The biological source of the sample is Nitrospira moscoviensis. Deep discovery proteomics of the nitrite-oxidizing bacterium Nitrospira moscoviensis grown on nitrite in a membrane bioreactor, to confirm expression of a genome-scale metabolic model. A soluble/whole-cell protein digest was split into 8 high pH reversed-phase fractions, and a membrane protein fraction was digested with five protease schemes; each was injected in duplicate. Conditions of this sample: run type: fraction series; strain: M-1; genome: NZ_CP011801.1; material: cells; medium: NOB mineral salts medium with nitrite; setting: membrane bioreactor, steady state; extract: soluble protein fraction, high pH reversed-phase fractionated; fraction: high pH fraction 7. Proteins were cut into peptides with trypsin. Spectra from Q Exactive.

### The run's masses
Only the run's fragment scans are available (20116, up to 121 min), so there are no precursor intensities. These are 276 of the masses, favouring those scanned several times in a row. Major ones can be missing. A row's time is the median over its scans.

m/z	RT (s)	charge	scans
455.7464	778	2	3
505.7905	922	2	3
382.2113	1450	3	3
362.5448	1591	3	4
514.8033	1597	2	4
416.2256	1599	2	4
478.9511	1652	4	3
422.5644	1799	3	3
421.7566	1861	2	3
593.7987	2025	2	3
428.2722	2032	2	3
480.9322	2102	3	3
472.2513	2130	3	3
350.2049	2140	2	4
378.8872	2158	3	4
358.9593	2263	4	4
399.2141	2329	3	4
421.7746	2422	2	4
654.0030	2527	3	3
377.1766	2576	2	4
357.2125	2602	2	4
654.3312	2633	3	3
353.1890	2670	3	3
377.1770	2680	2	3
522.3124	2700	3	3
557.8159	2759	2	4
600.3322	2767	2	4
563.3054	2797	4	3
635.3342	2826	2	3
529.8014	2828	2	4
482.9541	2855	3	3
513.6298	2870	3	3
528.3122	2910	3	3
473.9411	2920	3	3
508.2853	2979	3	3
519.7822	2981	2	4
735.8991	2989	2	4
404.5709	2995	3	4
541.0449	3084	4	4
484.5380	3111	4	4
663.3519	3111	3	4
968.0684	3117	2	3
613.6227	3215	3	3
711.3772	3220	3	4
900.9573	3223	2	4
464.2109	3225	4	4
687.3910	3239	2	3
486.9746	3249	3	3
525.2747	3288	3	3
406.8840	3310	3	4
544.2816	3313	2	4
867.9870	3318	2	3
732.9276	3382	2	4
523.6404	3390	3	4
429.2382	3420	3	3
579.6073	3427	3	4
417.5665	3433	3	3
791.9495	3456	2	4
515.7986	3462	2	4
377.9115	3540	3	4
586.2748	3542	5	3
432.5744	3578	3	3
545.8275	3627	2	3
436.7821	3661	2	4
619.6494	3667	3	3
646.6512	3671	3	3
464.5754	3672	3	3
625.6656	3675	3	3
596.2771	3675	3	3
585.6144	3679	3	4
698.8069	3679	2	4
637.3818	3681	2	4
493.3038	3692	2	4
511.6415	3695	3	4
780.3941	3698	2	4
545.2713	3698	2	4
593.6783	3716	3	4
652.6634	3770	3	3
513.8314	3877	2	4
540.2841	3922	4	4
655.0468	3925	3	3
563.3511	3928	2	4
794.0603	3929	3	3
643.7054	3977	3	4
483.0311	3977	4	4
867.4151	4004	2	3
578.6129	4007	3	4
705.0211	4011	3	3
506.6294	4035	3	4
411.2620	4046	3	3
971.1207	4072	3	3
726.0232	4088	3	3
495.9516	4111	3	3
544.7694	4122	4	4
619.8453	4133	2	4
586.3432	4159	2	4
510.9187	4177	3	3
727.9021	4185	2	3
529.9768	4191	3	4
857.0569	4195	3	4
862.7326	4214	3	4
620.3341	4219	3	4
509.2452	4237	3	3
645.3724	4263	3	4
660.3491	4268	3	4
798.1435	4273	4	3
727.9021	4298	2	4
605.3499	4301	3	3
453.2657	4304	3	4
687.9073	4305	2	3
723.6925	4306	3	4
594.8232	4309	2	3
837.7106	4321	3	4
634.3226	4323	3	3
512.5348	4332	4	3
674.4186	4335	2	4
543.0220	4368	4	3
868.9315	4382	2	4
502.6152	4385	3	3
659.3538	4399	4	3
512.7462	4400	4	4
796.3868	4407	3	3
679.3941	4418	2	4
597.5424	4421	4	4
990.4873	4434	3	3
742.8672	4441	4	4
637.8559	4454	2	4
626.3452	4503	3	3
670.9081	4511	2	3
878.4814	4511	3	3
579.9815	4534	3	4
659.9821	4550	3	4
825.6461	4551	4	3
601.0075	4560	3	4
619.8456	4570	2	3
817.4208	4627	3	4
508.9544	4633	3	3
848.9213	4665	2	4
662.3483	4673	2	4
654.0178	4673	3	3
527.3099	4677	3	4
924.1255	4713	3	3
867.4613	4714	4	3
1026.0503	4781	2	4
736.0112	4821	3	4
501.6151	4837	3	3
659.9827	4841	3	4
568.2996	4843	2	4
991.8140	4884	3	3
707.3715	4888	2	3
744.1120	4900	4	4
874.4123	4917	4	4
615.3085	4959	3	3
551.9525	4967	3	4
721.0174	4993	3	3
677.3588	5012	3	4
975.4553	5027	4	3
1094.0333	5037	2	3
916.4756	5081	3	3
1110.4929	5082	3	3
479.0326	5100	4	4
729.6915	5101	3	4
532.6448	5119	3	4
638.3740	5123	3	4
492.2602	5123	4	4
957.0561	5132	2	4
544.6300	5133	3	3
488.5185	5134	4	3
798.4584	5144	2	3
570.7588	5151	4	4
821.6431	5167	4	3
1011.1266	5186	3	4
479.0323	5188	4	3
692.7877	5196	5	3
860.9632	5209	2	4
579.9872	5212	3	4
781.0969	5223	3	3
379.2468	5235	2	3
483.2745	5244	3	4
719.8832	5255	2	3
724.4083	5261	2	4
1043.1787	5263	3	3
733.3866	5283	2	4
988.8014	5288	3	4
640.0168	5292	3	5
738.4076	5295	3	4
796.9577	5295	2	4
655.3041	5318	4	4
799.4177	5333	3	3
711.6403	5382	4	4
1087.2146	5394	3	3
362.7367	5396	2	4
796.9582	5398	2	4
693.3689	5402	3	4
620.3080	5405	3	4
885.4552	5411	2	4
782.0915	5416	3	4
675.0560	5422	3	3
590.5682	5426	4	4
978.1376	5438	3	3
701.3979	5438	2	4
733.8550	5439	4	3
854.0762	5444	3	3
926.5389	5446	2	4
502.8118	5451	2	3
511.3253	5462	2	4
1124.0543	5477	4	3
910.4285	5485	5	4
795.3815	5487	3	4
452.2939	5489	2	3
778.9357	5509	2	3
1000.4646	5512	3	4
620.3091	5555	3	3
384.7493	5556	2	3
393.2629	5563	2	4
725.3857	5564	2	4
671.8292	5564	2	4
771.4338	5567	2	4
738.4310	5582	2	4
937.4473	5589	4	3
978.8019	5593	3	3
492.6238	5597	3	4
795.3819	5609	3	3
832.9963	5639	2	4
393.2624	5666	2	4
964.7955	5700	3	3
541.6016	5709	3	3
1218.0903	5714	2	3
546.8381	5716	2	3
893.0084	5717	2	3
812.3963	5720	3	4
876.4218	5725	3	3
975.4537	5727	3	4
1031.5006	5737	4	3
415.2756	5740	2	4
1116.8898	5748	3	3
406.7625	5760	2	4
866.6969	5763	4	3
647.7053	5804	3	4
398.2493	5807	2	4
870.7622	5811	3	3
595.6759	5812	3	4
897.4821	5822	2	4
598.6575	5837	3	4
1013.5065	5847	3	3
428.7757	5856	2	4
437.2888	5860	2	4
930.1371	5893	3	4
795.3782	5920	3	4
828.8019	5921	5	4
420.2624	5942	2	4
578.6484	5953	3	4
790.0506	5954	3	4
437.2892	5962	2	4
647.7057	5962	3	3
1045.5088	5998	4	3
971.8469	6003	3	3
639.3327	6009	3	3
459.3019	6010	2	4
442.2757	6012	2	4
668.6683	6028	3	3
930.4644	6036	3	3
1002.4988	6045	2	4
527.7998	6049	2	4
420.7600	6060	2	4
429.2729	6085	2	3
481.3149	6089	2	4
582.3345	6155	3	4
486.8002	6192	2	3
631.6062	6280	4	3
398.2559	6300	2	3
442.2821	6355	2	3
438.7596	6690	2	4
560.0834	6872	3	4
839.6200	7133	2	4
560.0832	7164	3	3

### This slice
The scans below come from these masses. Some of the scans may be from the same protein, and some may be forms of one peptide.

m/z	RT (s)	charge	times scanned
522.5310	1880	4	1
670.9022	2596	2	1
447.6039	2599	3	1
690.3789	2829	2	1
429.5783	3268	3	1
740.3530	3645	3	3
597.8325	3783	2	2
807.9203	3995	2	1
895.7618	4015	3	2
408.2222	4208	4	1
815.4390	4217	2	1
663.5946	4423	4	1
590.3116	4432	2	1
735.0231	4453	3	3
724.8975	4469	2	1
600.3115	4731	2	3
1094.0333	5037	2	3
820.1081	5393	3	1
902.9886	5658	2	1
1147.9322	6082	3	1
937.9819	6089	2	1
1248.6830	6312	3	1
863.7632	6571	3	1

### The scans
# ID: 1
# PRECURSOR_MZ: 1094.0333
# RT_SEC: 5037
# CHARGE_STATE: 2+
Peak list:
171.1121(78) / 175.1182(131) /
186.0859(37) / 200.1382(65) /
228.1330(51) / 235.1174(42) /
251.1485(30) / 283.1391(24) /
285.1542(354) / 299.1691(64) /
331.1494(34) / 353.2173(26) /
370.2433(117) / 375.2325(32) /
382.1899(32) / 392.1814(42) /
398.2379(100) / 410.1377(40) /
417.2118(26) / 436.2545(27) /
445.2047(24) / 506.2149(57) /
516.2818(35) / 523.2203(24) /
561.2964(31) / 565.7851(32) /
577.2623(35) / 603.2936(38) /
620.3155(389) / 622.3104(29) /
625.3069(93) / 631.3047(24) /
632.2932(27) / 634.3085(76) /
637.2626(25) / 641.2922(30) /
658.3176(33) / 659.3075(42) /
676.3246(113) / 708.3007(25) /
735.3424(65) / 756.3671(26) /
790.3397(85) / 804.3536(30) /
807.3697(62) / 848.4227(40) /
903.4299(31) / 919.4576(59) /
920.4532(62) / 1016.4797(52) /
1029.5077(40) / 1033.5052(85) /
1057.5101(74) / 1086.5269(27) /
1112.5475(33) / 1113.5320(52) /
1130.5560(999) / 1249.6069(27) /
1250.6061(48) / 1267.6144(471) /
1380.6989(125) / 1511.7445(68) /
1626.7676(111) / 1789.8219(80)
Explained peaks:
  175.1182 y_1
  375.2325 y_3
  620.3155 y_5
  735.3424 y_6
  848.4227 y_7
  919.4576 y_8
  1033.5052 y_9
  1130.5560 y_10
  565.7851 y_10²⁺
  1267.6144 y_11
  634.3085 y_11²⁺
  1380.6989 y_12
  1511.7445 y_13
  756.3671 y_13²⁺
  1626.7676 y_14
  1789.8219 y_15
  171.1121 b_2
  285.1542 b_3
  398.2379 b_4
  561.2964 b_5
  676.3246 b_6
  807.3697 b_7
  920.4532 b_8
  1057.5101 b_9
  603.2936 y_5-NH3
  1016.4797 y_9-NH3
  1112.5475 y_10-H2O
  1113.5320 y_10-NH3
  1249.6069 y_11-H2O
  625.3069 y_11-H2O²⁺
  658.3176 b_6-H2O
  659.3075 b_6-NH3
  790.3397 b_7-NH3
  903.4299 b_8-NH3
  1250.6061 b_11-H2O
  370.2433 a_4
  1029.5077 a_9
  186.0859 internal AN
  200.1382 internal NL-CO
  228.1330 internal NL
  235.1174 internal HP
  251.1485 internal IH
  283.1391 internal PNA
  299.1691 internal ANL
  382.1899 internal MIH
  392.1814 internal LYD
  410.1377 internal YDM
  523.2203 internal LYDM
Peptide: VANLYDMIHPNALDNMTVR
Estimated probability: 99%
Source protein: Peroxiredoxin (bcp3, A0A0K2GCR5)

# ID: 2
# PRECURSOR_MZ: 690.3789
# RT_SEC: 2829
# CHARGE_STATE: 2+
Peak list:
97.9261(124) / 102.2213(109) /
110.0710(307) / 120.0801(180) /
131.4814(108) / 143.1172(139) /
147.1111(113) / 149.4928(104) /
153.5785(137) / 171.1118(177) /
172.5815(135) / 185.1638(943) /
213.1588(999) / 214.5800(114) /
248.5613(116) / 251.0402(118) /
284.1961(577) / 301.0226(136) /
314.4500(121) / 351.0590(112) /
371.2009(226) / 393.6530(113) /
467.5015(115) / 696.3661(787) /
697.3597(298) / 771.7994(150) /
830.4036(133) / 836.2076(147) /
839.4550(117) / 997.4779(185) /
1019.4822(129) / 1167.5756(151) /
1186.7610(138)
Explained peaks:
  147.1111 y_1
  371.2009 y_3
  696.3661 y_6
  997.4779 y_9
  1167.5756 y_11
  213.1588 b_2
  284.1961 b_3
  185.1638 a_2
  143.1172 internal AV-CO
  171.1118 internal AV
  110.0710 imm H
Peptide: VIAVSVDPLDSHK
Estimated probability: 99%
Source protein: Peroxiredoxin (bcp3, A0A0K2GCR5)

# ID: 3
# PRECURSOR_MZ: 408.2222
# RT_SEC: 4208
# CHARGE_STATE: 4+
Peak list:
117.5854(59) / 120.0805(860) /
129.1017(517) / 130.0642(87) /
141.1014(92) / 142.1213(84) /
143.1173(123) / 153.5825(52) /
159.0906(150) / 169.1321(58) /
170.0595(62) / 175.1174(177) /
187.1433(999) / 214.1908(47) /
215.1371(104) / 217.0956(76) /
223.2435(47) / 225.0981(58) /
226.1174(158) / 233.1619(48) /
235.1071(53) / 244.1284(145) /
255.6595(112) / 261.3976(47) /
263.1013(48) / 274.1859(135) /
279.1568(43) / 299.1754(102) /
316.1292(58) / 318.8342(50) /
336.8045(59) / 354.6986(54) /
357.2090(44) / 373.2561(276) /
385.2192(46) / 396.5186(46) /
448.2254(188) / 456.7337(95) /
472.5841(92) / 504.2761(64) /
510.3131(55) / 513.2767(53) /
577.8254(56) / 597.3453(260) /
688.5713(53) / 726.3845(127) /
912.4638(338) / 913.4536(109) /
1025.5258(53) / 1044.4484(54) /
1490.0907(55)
Explained peaks:
  175.1174 y_1
  274.1859 y_2
  373.2561 y_3
  510.3131 y_4
  255.6595 y_4²⁺
  597.3453 y_5
  299.1754 y_5²⁺
  726.3845 y_6
  912.4638 y_7
  456.7337 y_7²⁺
  513.2767 y_8²⁺
  385.2192 y_9³⁺
  472.5841 y_11³⁺
  215.1371 b_2
  448.2254 y_7-NH3²⁺
  504.2761 y_8-H2O²⁺
  187.1433 a_2
  225.0981 internal SH
  235.1071 internal FD-CO
  244.1284 internal DK
  263.1013 internal FD
  316.1292 internal WE
  357.2090 internal DKI
  120.0805 imm F
  159.0906 imm W
Peptide: TLFDKIWESHVVR
Estimated probability: 99%
Source protein: 3-isopropylmalate dehydratase large subunit (leuC, A0A0K2GK01)

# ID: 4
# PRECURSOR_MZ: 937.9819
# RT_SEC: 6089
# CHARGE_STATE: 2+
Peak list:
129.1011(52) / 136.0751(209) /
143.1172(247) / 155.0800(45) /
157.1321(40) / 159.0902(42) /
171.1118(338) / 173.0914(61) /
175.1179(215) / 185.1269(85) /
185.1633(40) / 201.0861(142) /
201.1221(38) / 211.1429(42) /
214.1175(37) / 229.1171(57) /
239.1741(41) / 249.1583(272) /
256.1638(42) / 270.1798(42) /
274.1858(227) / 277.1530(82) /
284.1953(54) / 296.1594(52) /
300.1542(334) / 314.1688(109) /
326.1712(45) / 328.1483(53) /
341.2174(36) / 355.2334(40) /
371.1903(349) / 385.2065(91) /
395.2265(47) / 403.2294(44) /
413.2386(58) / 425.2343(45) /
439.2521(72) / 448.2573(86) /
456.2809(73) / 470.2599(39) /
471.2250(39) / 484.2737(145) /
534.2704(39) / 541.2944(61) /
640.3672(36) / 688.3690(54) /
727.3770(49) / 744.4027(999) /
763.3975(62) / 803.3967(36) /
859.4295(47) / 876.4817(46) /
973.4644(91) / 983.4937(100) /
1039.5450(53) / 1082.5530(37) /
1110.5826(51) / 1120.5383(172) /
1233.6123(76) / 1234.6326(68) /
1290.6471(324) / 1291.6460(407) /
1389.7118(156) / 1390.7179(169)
Explained peaks:
  448.2573 y_4
  763.3975 y_7
  876.4817 y_8
  1039.5450 y_9
  1110.5826 y_10
  277.1530 b_2
  129.1011 y_1-H2O
  249.1583 a_2
  136.0751 imm Y
Peptide: YITADSLAYLSLDGMLK as its M+1 isotope
Estimated probability: 90%
Source protein: Amidophosphoribosyltransferase (purF, A0A0K2GAX0)

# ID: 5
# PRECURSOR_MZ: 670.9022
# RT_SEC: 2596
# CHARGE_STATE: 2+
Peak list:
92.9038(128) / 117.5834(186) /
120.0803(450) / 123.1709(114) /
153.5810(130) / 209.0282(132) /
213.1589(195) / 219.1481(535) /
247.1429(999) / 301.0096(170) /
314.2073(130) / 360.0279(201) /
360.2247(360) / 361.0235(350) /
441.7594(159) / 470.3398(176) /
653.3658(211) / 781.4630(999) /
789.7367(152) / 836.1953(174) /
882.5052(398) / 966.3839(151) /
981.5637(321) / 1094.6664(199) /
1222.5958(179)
Explained peaks:
  781.4630 y_8
  882.5052 y_9
  441.7594 y_9²⁺
  981.5637 y_10
  1094.6664 y_11
  247.1429 b_2
  360.2247 b_3
  219.1481 a_2
  213.1589 internal VI
  314.2073 internal IVT
  120.0803 imm F
Peptide: FVIVTPGVRPAGK
Estimated probability: 90%
Source protein: Orotidine 5'-phosphate decarboxylase (pyrF, A0A0K2GJ42)

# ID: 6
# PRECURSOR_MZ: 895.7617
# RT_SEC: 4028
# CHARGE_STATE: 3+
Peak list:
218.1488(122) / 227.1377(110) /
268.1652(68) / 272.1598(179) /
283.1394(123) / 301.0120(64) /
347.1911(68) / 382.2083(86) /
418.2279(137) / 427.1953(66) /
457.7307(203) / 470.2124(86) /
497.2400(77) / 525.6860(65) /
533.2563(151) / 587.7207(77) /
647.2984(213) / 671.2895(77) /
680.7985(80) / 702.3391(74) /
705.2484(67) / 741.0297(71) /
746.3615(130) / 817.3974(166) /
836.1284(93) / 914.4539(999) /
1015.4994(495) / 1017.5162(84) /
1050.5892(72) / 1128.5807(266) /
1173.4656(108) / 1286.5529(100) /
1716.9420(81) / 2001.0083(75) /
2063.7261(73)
Explained peaks:
  218.1488 y_2
  347.1911 y_3
  418.2279 y_4
  533.2563 y_5
  647.2984 y_6
  746.3615 y_7
  817.3974 y_8
  914.4539 y_9
  457.7307 y_9²⁺
  1015.4994 y_10
  1128.5807 y_11
  272.1598 b_3
  268.1652 internal PAV
  283.1394 internal PAN
  382.2083 internal PAVN
Peptide: VATPANWKDGEDC(cam)IITPAVNDAEAK
Estimated probability: 90%
Source protein: Peroxiredoxin (bcp3, A0A0K2GCR5)

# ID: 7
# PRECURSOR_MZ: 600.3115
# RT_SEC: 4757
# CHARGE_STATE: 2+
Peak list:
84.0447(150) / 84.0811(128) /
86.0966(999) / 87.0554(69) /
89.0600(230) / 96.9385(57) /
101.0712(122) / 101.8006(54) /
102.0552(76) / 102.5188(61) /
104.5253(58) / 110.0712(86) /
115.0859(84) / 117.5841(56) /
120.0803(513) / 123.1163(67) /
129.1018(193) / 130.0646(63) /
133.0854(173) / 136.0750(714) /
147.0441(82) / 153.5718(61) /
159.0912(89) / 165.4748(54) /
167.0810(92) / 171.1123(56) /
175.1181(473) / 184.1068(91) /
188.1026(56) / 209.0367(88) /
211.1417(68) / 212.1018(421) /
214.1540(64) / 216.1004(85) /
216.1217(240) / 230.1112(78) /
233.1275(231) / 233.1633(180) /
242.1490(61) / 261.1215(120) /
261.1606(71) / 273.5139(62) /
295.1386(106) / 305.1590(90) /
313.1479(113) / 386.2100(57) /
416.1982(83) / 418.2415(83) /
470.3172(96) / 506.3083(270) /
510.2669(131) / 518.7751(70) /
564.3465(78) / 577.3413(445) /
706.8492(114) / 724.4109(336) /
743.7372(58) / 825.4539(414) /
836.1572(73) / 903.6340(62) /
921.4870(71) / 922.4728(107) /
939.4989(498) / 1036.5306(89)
Explained peaks:
  175.1181 y_1
  506.3083 y_4
  577.3413 y_5
  724.4109 y_6
  825.4539 y_7
  939.4989 y_8
  518.7751 y_9²⁺
  261.1215 b_2
  305.1590 y_2-NH3
  418.2415 y_3-NH3
  921.4870 y_8-H2O
  922.4728 y_8-NH3
  510.2669 y_9-NH3²⁺
  233.1275 a_2
  184.1068 internal PN-CO
  212.1018 internal PN
  295.1386 internal PNT-H2O
  313.1479 internal PNT
  86.0966 imm L/I
  87.0554 imm N
  120.0803 imm F
  136.0750 imm Y
Peptide: YPNTFAALFR
Estimated probability: 99%
Source protein: Putative nitrate ABC transporter, nitrate binding protein NrtA (NITMOv2_1271, A0A0K2GA00)

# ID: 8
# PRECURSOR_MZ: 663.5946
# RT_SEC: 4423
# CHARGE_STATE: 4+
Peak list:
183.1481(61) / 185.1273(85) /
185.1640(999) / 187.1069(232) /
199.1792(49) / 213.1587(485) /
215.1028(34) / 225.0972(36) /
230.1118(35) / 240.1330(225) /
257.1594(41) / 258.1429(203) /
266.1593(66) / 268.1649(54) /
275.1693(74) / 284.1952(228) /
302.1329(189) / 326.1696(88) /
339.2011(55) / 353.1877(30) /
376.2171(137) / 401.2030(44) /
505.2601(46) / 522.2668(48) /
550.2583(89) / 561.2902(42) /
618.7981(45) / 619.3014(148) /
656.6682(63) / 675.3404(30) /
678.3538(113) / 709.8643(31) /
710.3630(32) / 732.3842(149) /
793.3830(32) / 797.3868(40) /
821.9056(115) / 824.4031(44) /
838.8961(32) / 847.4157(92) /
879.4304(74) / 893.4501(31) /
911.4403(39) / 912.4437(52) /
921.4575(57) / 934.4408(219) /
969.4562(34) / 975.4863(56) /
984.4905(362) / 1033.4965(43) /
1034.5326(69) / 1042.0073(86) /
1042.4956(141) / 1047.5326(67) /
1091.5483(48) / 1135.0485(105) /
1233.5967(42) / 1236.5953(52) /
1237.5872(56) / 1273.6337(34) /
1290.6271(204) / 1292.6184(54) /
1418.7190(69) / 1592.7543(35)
Against scan 2, this peptide measures about 1271.61 Da heavier. Shared peaks include scan 2's b_2 and b_3. Moved by the same mass: scan 2's y_1 to 1418.7190 (y_12 here).
Explained peaks:
  275.1693 y_2
  376.2171 y_3
  505.2601 y_4
  619.3014 y_5
  732.3842 y_6
  847.4157 y_7
  934.4408 y_8
  1047.5326 y_9
  1233.5967 y_10
  1290.6271 y_11
  1418.7190 y_12
  709.8643 y_12²⁺
  821.9056 y_14²⁺
  879.4304 y_15²⁺
  984.4905 y_17²⁺
  656.6682 y_17³⁺
  1042.0073 y_18²⁺
  1091.5483 y_19²⁺
  1135.0485 y_20²⁺
  213.1587 b_2
  284.1952 b_3
  678.3538 b_19³⁺
  257.1594 y_2-H2O
  258.1429 y_2-NH3
  975.4863 y_17-H2O²⁺
  1033.4965 y_18-NH3²⁺
  185.1640 a_2
  185.1273 internal IA
  187.1069 internal VS
  215.1028 internal VD
  225.0972 internal SH
  230.1118 internal TQ
  266.1593 internal HK
  302.1329 internal SVD
  326.1696 internal DPL
  401.2030 internal VSVD
  550.2583 internal PLDSH
  710.3630 y_12²⁺ iso1
Peptide: VIAVSVDPLDSHKGWISDINETQK
Estimated probability: 99%
Source protein: Peroxiredoxin (bcp3, A0A0K2GCR5)

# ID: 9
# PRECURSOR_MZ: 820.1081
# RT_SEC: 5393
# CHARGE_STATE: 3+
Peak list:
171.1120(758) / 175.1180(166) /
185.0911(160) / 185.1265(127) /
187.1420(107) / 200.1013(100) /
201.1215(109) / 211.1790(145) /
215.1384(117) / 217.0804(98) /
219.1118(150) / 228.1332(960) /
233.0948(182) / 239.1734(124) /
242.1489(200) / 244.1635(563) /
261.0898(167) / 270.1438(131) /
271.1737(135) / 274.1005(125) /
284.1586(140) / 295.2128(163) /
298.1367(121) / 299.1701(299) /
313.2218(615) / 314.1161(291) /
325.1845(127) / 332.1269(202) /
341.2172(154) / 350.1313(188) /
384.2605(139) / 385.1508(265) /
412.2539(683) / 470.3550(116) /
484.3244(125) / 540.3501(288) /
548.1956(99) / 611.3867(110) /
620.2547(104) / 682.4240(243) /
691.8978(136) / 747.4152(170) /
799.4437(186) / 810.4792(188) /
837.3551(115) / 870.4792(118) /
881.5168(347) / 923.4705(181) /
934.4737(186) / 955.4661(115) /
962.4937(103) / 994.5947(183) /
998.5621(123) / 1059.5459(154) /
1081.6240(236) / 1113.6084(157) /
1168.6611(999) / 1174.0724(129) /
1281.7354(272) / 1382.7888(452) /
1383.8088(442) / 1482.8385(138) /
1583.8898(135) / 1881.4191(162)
Explained peaks:
  244.1635 y_2
  540.3501 y_5
  611.3867 y_6
  682.4240 y_7
  810.4792 y_8
  881.5168 y_9
  994.5947 y_10
  1081.6240 y_11
  1168.6611 y_12
  1281.7354 y_13
  1382.7888 y_14
  691.8978 y_14²⁺
  1059.5459 y_21²⁺
  171.1120 b_2
  228.1332 b_3
  341.2172 b_4
  412.2539 b_5
  313.2218 a_4
  384.2605 a_5
  185.1265 internal IA
  187.1420 internal TI-CO
  200.1013 internal AQ
  201.1215 internal TV
  215.1384 internal TI
  217.0804 internal DT
  242.1489 internal GIA
  271.1737 internal AAK
  274.1005 internal ADS
  350.1313 internal DSF
Peptide: GLGIADSFDTVTISSLAQAAKPAPK
Estimated probability: 99%
Source protein: Haloacid dehalogenase, subfamily IA (NITMOv2_2468, A0A0K2GD49)

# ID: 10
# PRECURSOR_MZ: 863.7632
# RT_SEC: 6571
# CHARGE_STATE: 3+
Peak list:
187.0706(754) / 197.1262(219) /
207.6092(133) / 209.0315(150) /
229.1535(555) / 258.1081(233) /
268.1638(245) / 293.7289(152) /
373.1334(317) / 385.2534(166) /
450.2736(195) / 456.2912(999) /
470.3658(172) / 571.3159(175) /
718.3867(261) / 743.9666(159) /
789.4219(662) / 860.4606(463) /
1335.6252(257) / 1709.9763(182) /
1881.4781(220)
Explained peaks:
  229.1535 y_2
  385.2534 y_3
  456.2912 y_4
  571.3159 y_5
  718.3867 y_6
  789.4219 y_7
  860.4606 y_8
  1335.6252 y_12
  187.0706 b_2
  258.1081 b_3
  373.1334 b_4
  197.1262 internal PV
  268.1638 internal PVA
Peptide: DAADPVATVTTIVSEMQAAFDARPI
Estimated probability: 90%
Source protein: Orotidine 5'-phosphate decarboxylase (pyrF, A0A0K2GJ42)

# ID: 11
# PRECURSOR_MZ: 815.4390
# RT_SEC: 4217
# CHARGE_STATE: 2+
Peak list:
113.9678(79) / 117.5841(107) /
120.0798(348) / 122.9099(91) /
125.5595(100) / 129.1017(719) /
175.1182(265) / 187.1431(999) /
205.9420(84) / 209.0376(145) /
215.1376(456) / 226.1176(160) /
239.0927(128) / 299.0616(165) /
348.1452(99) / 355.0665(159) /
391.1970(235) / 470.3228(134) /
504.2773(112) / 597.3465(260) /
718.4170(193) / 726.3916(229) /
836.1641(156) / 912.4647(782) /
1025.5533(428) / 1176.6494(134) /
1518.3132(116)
The same neutral mass as scan 3, in a different charge state and at about the same time. Recurring here: that scan's b_2, y_1, y_5, y_6 and y_7.
Explained peaks:
  175.1182 y_1
  597.3465 y_5
  726.3916 y_6
  912.4647 y_7
  1025.5533 y_8
  215.1376 b_2
  718.4170 b_6
  504.2773 y_8-H2O²⁺
  187.1431 a_2
  391.1970 internal FDK
  120.0798 imm F
Peptide: TLFDKIWESHVVR
Estimated probability: 99%
Source protein: 3-isopropylmalate dehydratase large subunit (leuC, A0A0K2GK01)

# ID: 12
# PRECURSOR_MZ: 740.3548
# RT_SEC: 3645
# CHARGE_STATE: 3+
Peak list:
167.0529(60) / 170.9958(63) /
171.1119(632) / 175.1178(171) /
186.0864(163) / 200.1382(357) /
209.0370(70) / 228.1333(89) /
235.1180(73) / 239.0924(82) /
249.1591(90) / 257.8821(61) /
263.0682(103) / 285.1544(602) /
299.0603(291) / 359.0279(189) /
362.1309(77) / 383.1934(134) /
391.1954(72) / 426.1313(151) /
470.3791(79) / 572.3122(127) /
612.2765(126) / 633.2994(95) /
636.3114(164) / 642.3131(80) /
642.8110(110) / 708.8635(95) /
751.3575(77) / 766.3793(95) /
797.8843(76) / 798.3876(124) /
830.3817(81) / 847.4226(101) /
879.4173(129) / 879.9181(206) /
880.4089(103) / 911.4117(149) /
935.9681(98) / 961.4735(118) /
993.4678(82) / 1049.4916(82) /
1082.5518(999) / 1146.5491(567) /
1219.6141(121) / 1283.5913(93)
Against scan 1, the neutral mass is about 31.99 Da heavier. Shared peaks include that scan's b_2, b_3 and y_1.
Explained peaks:
  175.1178 y_1
  636.3114 y_5
  1049.4916 y_9
  1146.5491 y_10
  642.3131 y_11²⁺
  911.4117 y_15²⁺
  171.1119 b_2
  285.1544 b_3
  642.8110 b_11²⁺
  572.3122 y_5-CH4SO
  1082.5518 y_10-CH4SO
  1219.6141 y_11-CH4SO
  633.2994 y_11-H2O²⁺
  879.4173 y_15-CH4SO²⁺
  391.1954 internal NLY
  426.1313 internal YDM(ox)
  879.9181 y_15-CH4SO²⁺ iso1
Peptide: VANLYDM(ox)IHPNALDNM(ox)TVR
Estimated probability: 99%
Source protein: Peroxiredoxin (bcp3, A0A0K2GCR5)

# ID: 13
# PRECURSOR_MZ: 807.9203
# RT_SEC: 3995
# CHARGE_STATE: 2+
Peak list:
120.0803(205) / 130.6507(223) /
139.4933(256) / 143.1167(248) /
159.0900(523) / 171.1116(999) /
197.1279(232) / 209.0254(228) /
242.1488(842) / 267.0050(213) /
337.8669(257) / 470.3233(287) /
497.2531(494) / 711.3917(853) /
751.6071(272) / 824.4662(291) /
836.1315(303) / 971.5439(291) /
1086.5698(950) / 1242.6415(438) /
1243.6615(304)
Explained peaks:
  497.2531 y_4
  711.3917 y_6
  824.4662 y_7
  971.5439 y_8
  1086.5698 y_9
  1242.6415 y_11
  171.1116 b_2
  242.1488 b_3
  143.1167 a_2
  120.0803 imm F
Peptide: VAAMGVDFLTIHANR
Estimated probability: 99%
Source protein: Orotidine 5'-phosphate decarboxylase (pyrF, A0A0K2GJ42)

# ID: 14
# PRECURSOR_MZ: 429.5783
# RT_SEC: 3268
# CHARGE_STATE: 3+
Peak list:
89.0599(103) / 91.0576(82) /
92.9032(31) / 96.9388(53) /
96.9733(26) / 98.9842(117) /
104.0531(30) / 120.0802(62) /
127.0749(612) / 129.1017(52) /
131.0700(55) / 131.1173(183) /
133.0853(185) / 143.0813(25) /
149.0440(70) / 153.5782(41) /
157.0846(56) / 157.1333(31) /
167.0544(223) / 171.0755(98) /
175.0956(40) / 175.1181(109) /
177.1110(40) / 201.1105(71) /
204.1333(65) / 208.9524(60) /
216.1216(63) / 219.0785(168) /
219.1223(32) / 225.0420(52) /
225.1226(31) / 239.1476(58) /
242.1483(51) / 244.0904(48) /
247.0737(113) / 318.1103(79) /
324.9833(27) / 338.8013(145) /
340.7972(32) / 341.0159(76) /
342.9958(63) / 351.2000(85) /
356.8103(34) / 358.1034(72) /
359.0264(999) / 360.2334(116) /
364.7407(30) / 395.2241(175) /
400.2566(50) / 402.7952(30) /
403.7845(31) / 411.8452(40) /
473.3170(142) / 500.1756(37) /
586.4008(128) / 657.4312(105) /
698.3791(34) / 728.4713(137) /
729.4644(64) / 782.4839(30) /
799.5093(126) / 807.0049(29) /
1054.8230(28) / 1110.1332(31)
Explained peaks:
  175.1181 y_1
  360.2334 y_3
  473.3170 y_4
  586.4008 y_5
  657.4312 y_6
  728.4713 y_7
  364.7407 y_7²⁺
  799.5093 y_8
  400.2566 y_8²⁺
  242.1483 b_2
  782.4839 y_8-NH3
  225.1226 b_2-NH3
  104.0531 imm M
Peptide: LQDMAAALLGKR
Estimated probability: 99%
Source protein: L-allo-threonine aldolase (ltaA, A0A0K2GAZ3)

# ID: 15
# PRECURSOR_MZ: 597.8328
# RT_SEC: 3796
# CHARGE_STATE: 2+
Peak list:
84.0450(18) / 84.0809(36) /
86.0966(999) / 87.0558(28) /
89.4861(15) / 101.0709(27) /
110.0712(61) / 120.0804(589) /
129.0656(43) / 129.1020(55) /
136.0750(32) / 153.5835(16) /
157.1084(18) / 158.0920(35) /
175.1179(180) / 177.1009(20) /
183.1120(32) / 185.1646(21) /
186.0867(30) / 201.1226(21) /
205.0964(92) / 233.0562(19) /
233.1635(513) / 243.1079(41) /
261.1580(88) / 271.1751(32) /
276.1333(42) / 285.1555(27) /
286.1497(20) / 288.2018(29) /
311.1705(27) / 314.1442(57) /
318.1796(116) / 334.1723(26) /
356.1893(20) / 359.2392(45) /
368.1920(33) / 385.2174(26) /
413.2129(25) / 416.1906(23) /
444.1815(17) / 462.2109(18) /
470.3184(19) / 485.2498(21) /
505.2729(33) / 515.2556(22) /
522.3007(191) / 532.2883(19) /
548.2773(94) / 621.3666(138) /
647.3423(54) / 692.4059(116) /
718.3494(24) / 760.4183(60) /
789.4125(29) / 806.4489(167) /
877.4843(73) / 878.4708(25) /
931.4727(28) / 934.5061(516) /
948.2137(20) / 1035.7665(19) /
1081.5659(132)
Explained peaks:
  175.1179 y_1
  288.2018 y_2
  359.2392 y_3
  522.3007 y_4
  621.3666 y_5
  692.4059 y_6
  806.4489 y_7
  877.4843 y_8
  934.5061 y_9
  1081.5659 y_10
  261.1580 b_2
  318.1796 b_3
  157.1084 y_1-H2O
  158.0920 y_1-NH3
  271.1751 y_2-NH3
  505.2729 y_4-NH3
  485.2498 b_5-H2O
  233.1635 a_2
  101.0709 internal GA-CO
  129.0656 internal GA
  177.1009 internal FG-CO
  186.0867 internal AN
  205.0964 internal FG
  243.1079 internal GAN
  276.1333 internal FGA
  285.1555 internal NAV
  314.1442 internal GANA
  334.1723 internal AVY
  356.1893 internal ANAV
  86.0966 imm L/I
  87.0558 imm N
  120.0804 imm F
  136.0750 imm Y
Peptide: IFGANAVYAIR
Estimated probability: 99%
Source protein: Amidophosphoribosyltransferase (purF, A0A0K2GAX0)

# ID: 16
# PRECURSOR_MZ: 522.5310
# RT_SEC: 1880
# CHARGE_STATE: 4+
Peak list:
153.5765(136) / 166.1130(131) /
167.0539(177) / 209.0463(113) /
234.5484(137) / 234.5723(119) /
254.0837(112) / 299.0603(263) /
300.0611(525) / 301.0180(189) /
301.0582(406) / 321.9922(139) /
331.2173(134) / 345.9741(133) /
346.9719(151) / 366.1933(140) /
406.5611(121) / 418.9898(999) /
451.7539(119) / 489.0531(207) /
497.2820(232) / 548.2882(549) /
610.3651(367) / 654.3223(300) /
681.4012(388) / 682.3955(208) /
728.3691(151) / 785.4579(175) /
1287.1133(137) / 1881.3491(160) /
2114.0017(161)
Explained peaks:
  331.2173 y_2
  166.1130 y_2²⁺
  548.2882 y_9²⁺
  654.3223 y_11²⁺
  497.2820 b_5
  610.3651 b_6
  681.4012 b_7
  728.3691 y_6-NH3
Peptide: RPAATLAVPDHNVPTTDRR
Estimated probability: 90%
Source protein: 3-isopropylmalate dehydratase large subunit (leuC, A0A0K2GK01)

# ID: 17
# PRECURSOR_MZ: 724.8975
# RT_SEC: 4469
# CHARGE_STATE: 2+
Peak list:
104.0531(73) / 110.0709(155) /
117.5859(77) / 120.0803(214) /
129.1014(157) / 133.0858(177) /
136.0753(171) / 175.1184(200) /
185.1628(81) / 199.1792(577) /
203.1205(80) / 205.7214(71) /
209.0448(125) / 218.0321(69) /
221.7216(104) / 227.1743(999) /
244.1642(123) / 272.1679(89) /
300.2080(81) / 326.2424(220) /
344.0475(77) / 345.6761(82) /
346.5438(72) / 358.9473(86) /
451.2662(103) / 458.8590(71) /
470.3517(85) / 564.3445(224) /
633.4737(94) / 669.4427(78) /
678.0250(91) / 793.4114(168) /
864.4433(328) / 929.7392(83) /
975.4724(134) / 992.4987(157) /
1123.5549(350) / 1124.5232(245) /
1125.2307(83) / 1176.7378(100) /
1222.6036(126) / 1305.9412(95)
Explained peaks:
  175.1184 y_1
  451.2662 y_3
  564.3445 y_4
  793.4114 y_6
  864.4433 y_7
  992.4987 y_8
  1123.5549 y_9
  1222.6036 y_10
  227.1743 b_2
  326.2424 b_3
  975.4724 y_8-NH3
  199.1792 a_2
  104.0531 imm M
  136.0753 imm Y
Peptide: LLVMQANDILYR
Estimated probability: 99%
Source protein: Nitrogen regulation protein B (NITMOv2_3971, A0A0K2GHC1)

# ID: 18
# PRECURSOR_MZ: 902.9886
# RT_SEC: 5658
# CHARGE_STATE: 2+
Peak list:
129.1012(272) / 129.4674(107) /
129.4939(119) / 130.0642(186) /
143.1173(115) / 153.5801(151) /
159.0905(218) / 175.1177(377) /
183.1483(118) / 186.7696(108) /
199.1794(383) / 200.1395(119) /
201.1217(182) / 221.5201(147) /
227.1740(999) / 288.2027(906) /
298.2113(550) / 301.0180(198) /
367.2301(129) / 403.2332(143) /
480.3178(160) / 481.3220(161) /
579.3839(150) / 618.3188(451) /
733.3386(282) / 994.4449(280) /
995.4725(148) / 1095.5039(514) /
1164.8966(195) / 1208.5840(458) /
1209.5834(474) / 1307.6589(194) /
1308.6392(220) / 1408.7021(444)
Explained peaks:
  175.1177 y_1
  288.2027 y_2
  403.2332 y_3
  618.3188 y_5
  733.3386 y_6
  994.4449 y_8
  1095.5039 y_9
  1208.5840 y_10
  1307.6589 y_11
  1408.7021 y_12
  227.1740 b_2
  298.2113 b_3
  480.3178 b_5-H2O
  579.3839 b_6-H2O
  199.1794 a_2
  201.1217 internal VT
  1209.5834 y_10 iso1
Peptide: LLAVTVLTNFDSQDLR
Estimated probability: 99%
Source protein: Orotidine 5'-phosphate decarboxylase (pyrF, A0A0K2GJ42)

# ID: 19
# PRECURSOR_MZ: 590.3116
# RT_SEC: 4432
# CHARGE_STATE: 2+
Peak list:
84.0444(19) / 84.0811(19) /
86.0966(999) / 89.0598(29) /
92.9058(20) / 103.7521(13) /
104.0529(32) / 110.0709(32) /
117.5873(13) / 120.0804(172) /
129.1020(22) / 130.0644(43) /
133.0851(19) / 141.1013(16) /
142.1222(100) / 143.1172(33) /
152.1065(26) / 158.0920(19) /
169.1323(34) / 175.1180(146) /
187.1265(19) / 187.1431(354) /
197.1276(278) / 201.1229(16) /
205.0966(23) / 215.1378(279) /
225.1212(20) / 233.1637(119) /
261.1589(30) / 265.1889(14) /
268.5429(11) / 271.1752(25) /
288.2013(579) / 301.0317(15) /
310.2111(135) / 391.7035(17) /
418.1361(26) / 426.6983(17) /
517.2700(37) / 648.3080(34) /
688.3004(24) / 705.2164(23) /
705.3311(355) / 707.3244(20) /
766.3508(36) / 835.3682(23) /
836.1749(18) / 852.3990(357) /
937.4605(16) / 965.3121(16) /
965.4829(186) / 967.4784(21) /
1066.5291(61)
Explained peaks:
  175.1180 y_1
  288.2013 y_2
  517.2700 y_4
  648.3080 y_5
  705.3311 y_6
  852.3990 y_7
  426.6983 y_7²⁺
  965.4829 y_8
  1066.5291 y_9
  215.1378 b_2
  158.0920 y_1-NH3
  271.1752 y_2-NH3
  688.3004 y_6-NH3
  835.3682 y_7-NH3
  197.1276 b_2-H2O
  310.2111 b_3-H2O
  187.1431 a_2
  205.0966 internal FG
  233.1637 internal LF-CO
  261.1589 internal LF
  418.1361 internal GMND
  86.0966 imm L/I
  104.0529 imm M
  120.0804 imm F
Peptide: ITLFGMNDIR
Estimated probability: 99%
Source protein: 3-isopropylmalate dehydratase large subunit (leuC, A0A0K2GK01)

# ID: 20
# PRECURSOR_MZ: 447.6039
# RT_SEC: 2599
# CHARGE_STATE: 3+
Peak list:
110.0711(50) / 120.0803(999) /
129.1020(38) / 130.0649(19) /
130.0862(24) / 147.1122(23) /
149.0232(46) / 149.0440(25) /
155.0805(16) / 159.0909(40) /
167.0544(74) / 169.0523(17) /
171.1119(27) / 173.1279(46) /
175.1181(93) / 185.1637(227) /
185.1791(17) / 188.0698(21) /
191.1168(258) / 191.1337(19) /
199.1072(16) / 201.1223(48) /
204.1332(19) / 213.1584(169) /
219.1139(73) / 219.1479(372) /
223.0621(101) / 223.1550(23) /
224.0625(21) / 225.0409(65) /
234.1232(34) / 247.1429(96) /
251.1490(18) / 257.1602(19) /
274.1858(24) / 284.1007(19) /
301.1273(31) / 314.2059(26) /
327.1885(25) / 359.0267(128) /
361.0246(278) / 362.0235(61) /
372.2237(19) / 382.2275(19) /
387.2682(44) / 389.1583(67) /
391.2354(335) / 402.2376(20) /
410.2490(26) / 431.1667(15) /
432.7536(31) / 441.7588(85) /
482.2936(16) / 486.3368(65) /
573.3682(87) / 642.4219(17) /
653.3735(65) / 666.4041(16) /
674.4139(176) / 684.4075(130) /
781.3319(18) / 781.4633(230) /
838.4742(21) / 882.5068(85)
Same neutral mass as scan 5, at another charge and at about the same time. The peaks in common include scan 5's b_2, y_8, y_9 and y_9²⁺.
Explained peaks:
  147.1122 y_1
  204.1332 y_2
  372.2237 y_4
  684.4075 y_7
  781.4633 y_8
  391.2354 y_8²⁺
  882.5068 y_9
  441.7588 y_9²⁺
  247.1429 b_2
  129.1020 y_1-H2O
  130.0862 y_1-NH3
  257.1602 y_3-H2O
  432.7536 y_9-H2O²⁺
  219.1479 a_2
  155.0805 internal PG
  171.1119 internal TP-CO
  173.1279 internal VT-CO
  185.1637 internal VI-CO
  199.1072 internal TP
  201.1223 internal VT
  213.1584 internal VI
  314.2059 internal IVT
  410.2490 internal PGVR
  120.0803 imm F
Peptide: FVIVTPGVRPAGK
Estimated probability: 99%
Source protein: Orotidine 5'-phosphate decarboxylase (pyrF, A0A0K2GJ42)

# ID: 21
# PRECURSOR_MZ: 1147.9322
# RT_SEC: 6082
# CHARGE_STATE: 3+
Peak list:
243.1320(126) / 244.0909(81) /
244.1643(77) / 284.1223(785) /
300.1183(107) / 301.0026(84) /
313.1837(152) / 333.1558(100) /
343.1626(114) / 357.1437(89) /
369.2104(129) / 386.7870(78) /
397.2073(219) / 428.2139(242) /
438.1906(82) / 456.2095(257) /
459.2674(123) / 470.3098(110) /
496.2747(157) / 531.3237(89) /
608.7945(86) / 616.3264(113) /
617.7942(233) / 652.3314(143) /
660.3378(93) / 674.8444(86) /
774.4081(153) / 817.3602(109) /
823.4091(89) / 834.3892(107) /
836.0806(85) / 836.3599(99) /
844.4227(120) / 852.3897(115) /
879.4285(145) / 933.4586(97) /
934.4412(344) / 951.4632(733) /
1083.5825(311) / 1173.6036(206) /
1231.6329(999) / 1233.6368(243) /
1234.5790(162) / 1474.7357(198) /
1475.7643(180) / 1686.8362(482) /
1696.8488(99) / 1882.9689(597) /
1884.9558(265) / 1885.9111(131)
Explained peaks:
  459.2674 y_5
  879.4285 y_9
  1231.6329 y_13
  616.3264 y_13²⁺
  1474.7357 y_16
  1686.8362 y_18
  1882.9689 y_20
  313.1837 b_3
  852.3897 b_7
  951.4632 b_8
  1234.5790 b_11
  617.7942 b_11²⁺
  834.3892 b_7-H2O
  933.4586 b_8-H2O
  934.4412 b_8-NH3
  608.7945 b_11-H2O²⁺
  244.0909 internal EGG
  284.1223 internal PAD
  300.1183 internal PDS
  397.2073 internal PADI
  456.2095 internal PDSGV
  496.2747 internal PADIV
Peptide: QLAHESWVPADIVIPVPDSGVPAALGYAEGGGIR
Estimated probability: 90%
Source protein: Amidophosphoribosyltransferase (purF, A0A0K2GAX0)

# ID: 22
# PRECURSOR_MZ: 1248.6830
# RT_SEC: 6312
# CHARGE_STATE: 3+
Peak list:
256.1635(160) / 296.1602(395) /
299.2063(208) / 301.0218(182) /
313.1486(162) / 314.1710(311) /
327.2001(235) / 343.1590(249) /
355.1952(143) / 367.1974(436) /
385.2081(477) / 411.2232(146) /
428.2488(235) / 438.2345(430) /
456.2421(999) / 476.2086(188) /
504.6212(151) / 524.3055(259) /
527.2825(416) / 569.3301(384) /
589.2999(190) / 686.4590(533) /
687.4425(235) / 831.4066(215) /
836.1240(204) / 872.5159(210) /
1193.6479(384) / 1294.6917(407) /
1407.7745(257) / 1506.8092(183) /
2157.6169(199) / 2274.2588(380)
Explained peaks:
  686.4590 y_7
  872.5159 y_9
  1193.6479 y_12
  1294.6917 y_13
  1407.7745 y_14
  314.1710 b_3
  385.2081 b_4
  456.2421 b_5
  569.3301 b_6
  428.2488 y_9-NH3²⁺
  296.1602 b_3-H2O
  367.1974 b_4-H2O
  438.2345 b_5-H2O
  256.1635 internal IAA
  313.1486 internal PTN
  327.2001 internal IAAA
  343.1590 internal DGLG
  476.2086 internal PTNY
  589.2999 internal PTNYL
Peptide: EIAAAIAPTNYLNQPVTVLEQVLTGTYADGLGAIKK as its M+1 isotope
Estimated probability: 70%
Alternative assignments: EIAAAIAPTNYLNQPVTVLEQ(deam)VLTGTYADGLGAIKK (10%)
Either deamidation, or the instrument picked a heavier isotope.
Source protein: Putative nitrate ABC transporter, nitrate binding protein NrtA (NITMOv2_1271, A0A0K2GA00), if the peptide is right

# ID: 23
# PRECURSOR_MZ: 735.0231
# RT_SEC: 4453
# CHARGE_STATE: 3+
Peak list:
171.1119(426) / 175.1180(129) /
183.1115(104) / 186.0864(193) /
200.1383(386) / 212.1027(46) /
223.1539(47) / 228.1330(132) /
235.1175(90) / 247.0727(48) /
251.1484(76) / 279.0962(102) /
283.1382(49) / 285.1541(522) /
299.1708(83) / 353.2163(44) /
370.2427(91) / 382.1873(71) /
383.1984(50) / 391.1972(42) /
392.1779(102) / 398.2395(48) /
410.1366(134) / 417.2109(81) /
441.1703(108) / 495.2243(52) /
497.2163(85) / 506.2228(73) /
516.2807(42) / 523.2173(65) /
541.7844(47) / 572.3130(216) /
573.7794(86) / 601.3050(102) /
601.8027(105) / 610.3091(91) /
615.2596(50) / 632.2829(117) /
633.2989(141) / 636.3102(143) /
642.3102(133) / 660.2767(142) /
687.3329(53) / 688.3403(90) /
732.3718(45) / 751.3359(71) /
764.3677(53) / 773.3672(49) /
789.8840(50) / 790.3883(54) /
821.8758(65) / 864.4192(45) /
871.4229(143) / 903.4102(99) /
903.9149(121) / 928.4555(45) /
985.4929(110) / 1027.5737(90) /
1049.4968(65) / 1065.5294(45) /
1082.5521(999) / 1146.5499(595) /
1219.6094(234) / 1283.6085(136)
Relative to scan 12, the neutral mass is about 16.00 Da lighter. Recurring here: scan 12's b_2, b_3, y_1, y_5, y_9, y_10 and y_11²⁺. Shifted by that mass, divided by the ion's charge: that scan's y_15²⁺ to 903.4102.
Explained peaks:
  175.1180 y_1
  636.3102 y_5
  751.3359 y_6
  864.4192 y_7
  1049.4968 y_9
  1146.5499 y_10
  573.7794 y_10²⁺
  1283.6085 y_11
  642.3102 y_11²⁺
  764.3677 y_13²⁺
  821.8758 y_14²⁺
  903.4102 y_15²⁺
  171.1119 b_2
  285.1541 b_3
  398.2395 b_4
  572.3130 y_5-CH4SO
  1082.5521 y_10-CH4SO
  1219.6094 y_11-CH4SO
  610.3091 y_11-CH4SO²⁺
  633.2989 y_11-H2O²⁺
  732.3718 y_13-CH4SO²⁺
  789.8840 y_14-CH4SO²⁺
  370.2427 a_4
  283.1382 internal PNA
  299.1708 internal ANL
  382.1873 internal MIH
  391.1972 internal NLY
  392.1779 internal LYD
  410.1366 internal YDM
  497.2163 internal DMIH
  506.2228 internal NLYD
  523.2173 internal LYDM
  790.3883 y_14-CH4SO²⁺ iso1
  903.9149 y_15²⁺ iso1
Peptide: VANLYDMIHPNALDNM(ox)TVR
Estimated probability: 99%
Source protein: Peroxiredoxin (bcp3, A0A0K2GCR5)

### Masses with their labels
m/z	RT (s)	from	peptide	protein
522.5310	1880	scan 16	RPAATLAVPDHNVPTTDRR	leuC
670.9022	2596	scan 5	FVIVTPGVRPAGK	pyrF
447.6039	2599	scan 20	FVIVTPGVRPAGK	pyrF
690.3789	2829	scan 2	VIAVSVDPLDSHK	bcp3
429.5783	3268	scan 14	LQDMAAALLGKR	ltaA
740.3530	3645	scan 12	VANLYDM(ox)IHPNALDNM(ox)TVR	bcp3
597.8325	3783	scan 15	IFGANAVYAIR	purF
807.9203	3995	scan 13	VAAMGVDFLTIHANR	pyrF
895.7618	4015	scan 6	VATPANWKDGEDC(cam)IITPAVNDAEAK	bcp3
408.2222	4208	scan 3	TLFDKIWESHVVR	leuC
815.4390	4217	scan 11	TLFDKIWESHVVR	leuC
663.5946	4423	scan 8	VIAVSVDPLDSHKGWISDINETQK	bcp3
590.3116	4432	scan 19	ITLFGMNDIR	leuC
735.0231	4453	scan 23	VANLYDMIHPNALDNM(ox)TVR	bcp3
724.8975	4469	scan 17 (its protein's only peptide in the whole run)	LLVMQANDILYR	Nitrogen regulation protein B (A0A0K2GHC1) (rests on one peptide)
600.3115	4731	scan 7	YPNTFAALFR	Putative nitrate ABC transporter, nitrate binding protein NrtA (A0A0K2GA00)
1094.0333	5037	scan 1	VANLYDMIHPNALDNMTVR	bcp3
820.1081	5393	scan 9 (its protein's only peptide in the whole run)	GLGIADSFDTVTISSLAQAAKPAPK	Haloacid dehalogenase, subfamily IA (A0A0K2GD49) (rests on one peptide)
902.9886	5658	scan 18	LLAVTVLTNFDSQDLR	pyrF
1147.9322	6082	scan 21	QLAHESWVPADIVIPVPDSGVPAALGYAEGGGIR	purF
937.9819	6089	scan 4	YITADSLAYLSLDGMLK as its M+1 isotope	purF
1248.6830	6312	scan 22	EIAAAIAPTNYLNQPVTVLEQVLTGTYADGLGAIKK as its M+1 isotope (uncertain)	Putative nitrate ABC transporter, nitrate binding protein NrtA (A0A0K2GA00), if the peptide is right
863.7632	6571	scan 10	DAADPVATVTTIVSEMQAAFDARPI	pyrF

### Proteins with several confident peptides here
- Scans 1, 2, 6, 8, 12 and 23: 4 peptides of Peroxiredoxin (bcp3, A0A0K2GCR5). These scans cover residues 66-89, 104-122 and 165-189 of its 211 residues.
- Scans 3, 11, 16 and 19: 3 peptides of 3-isopropylmalate dehydratase large subunit (leuC, A0A0K2GK01). These scans cover residues 5-17, 54-72 and 96-105 of its 467 residues.
- Scans 4, 15 and 21: 3 peptides of Amidophosphoribosyltransferase (purF, A0A0K2GAX0). These scans cover residues 265-275, 281-314 and 423-439 of its 476 residues.
- Scans 5, 10, 13, 18 and 20: 4 peptides of Orotidine 5'-phosphate decarboxylase (pyrF, A0A0K2GJ42). These scans cover residues 81-95, 112-127, 172-184 and 214-238 of its 238 residues.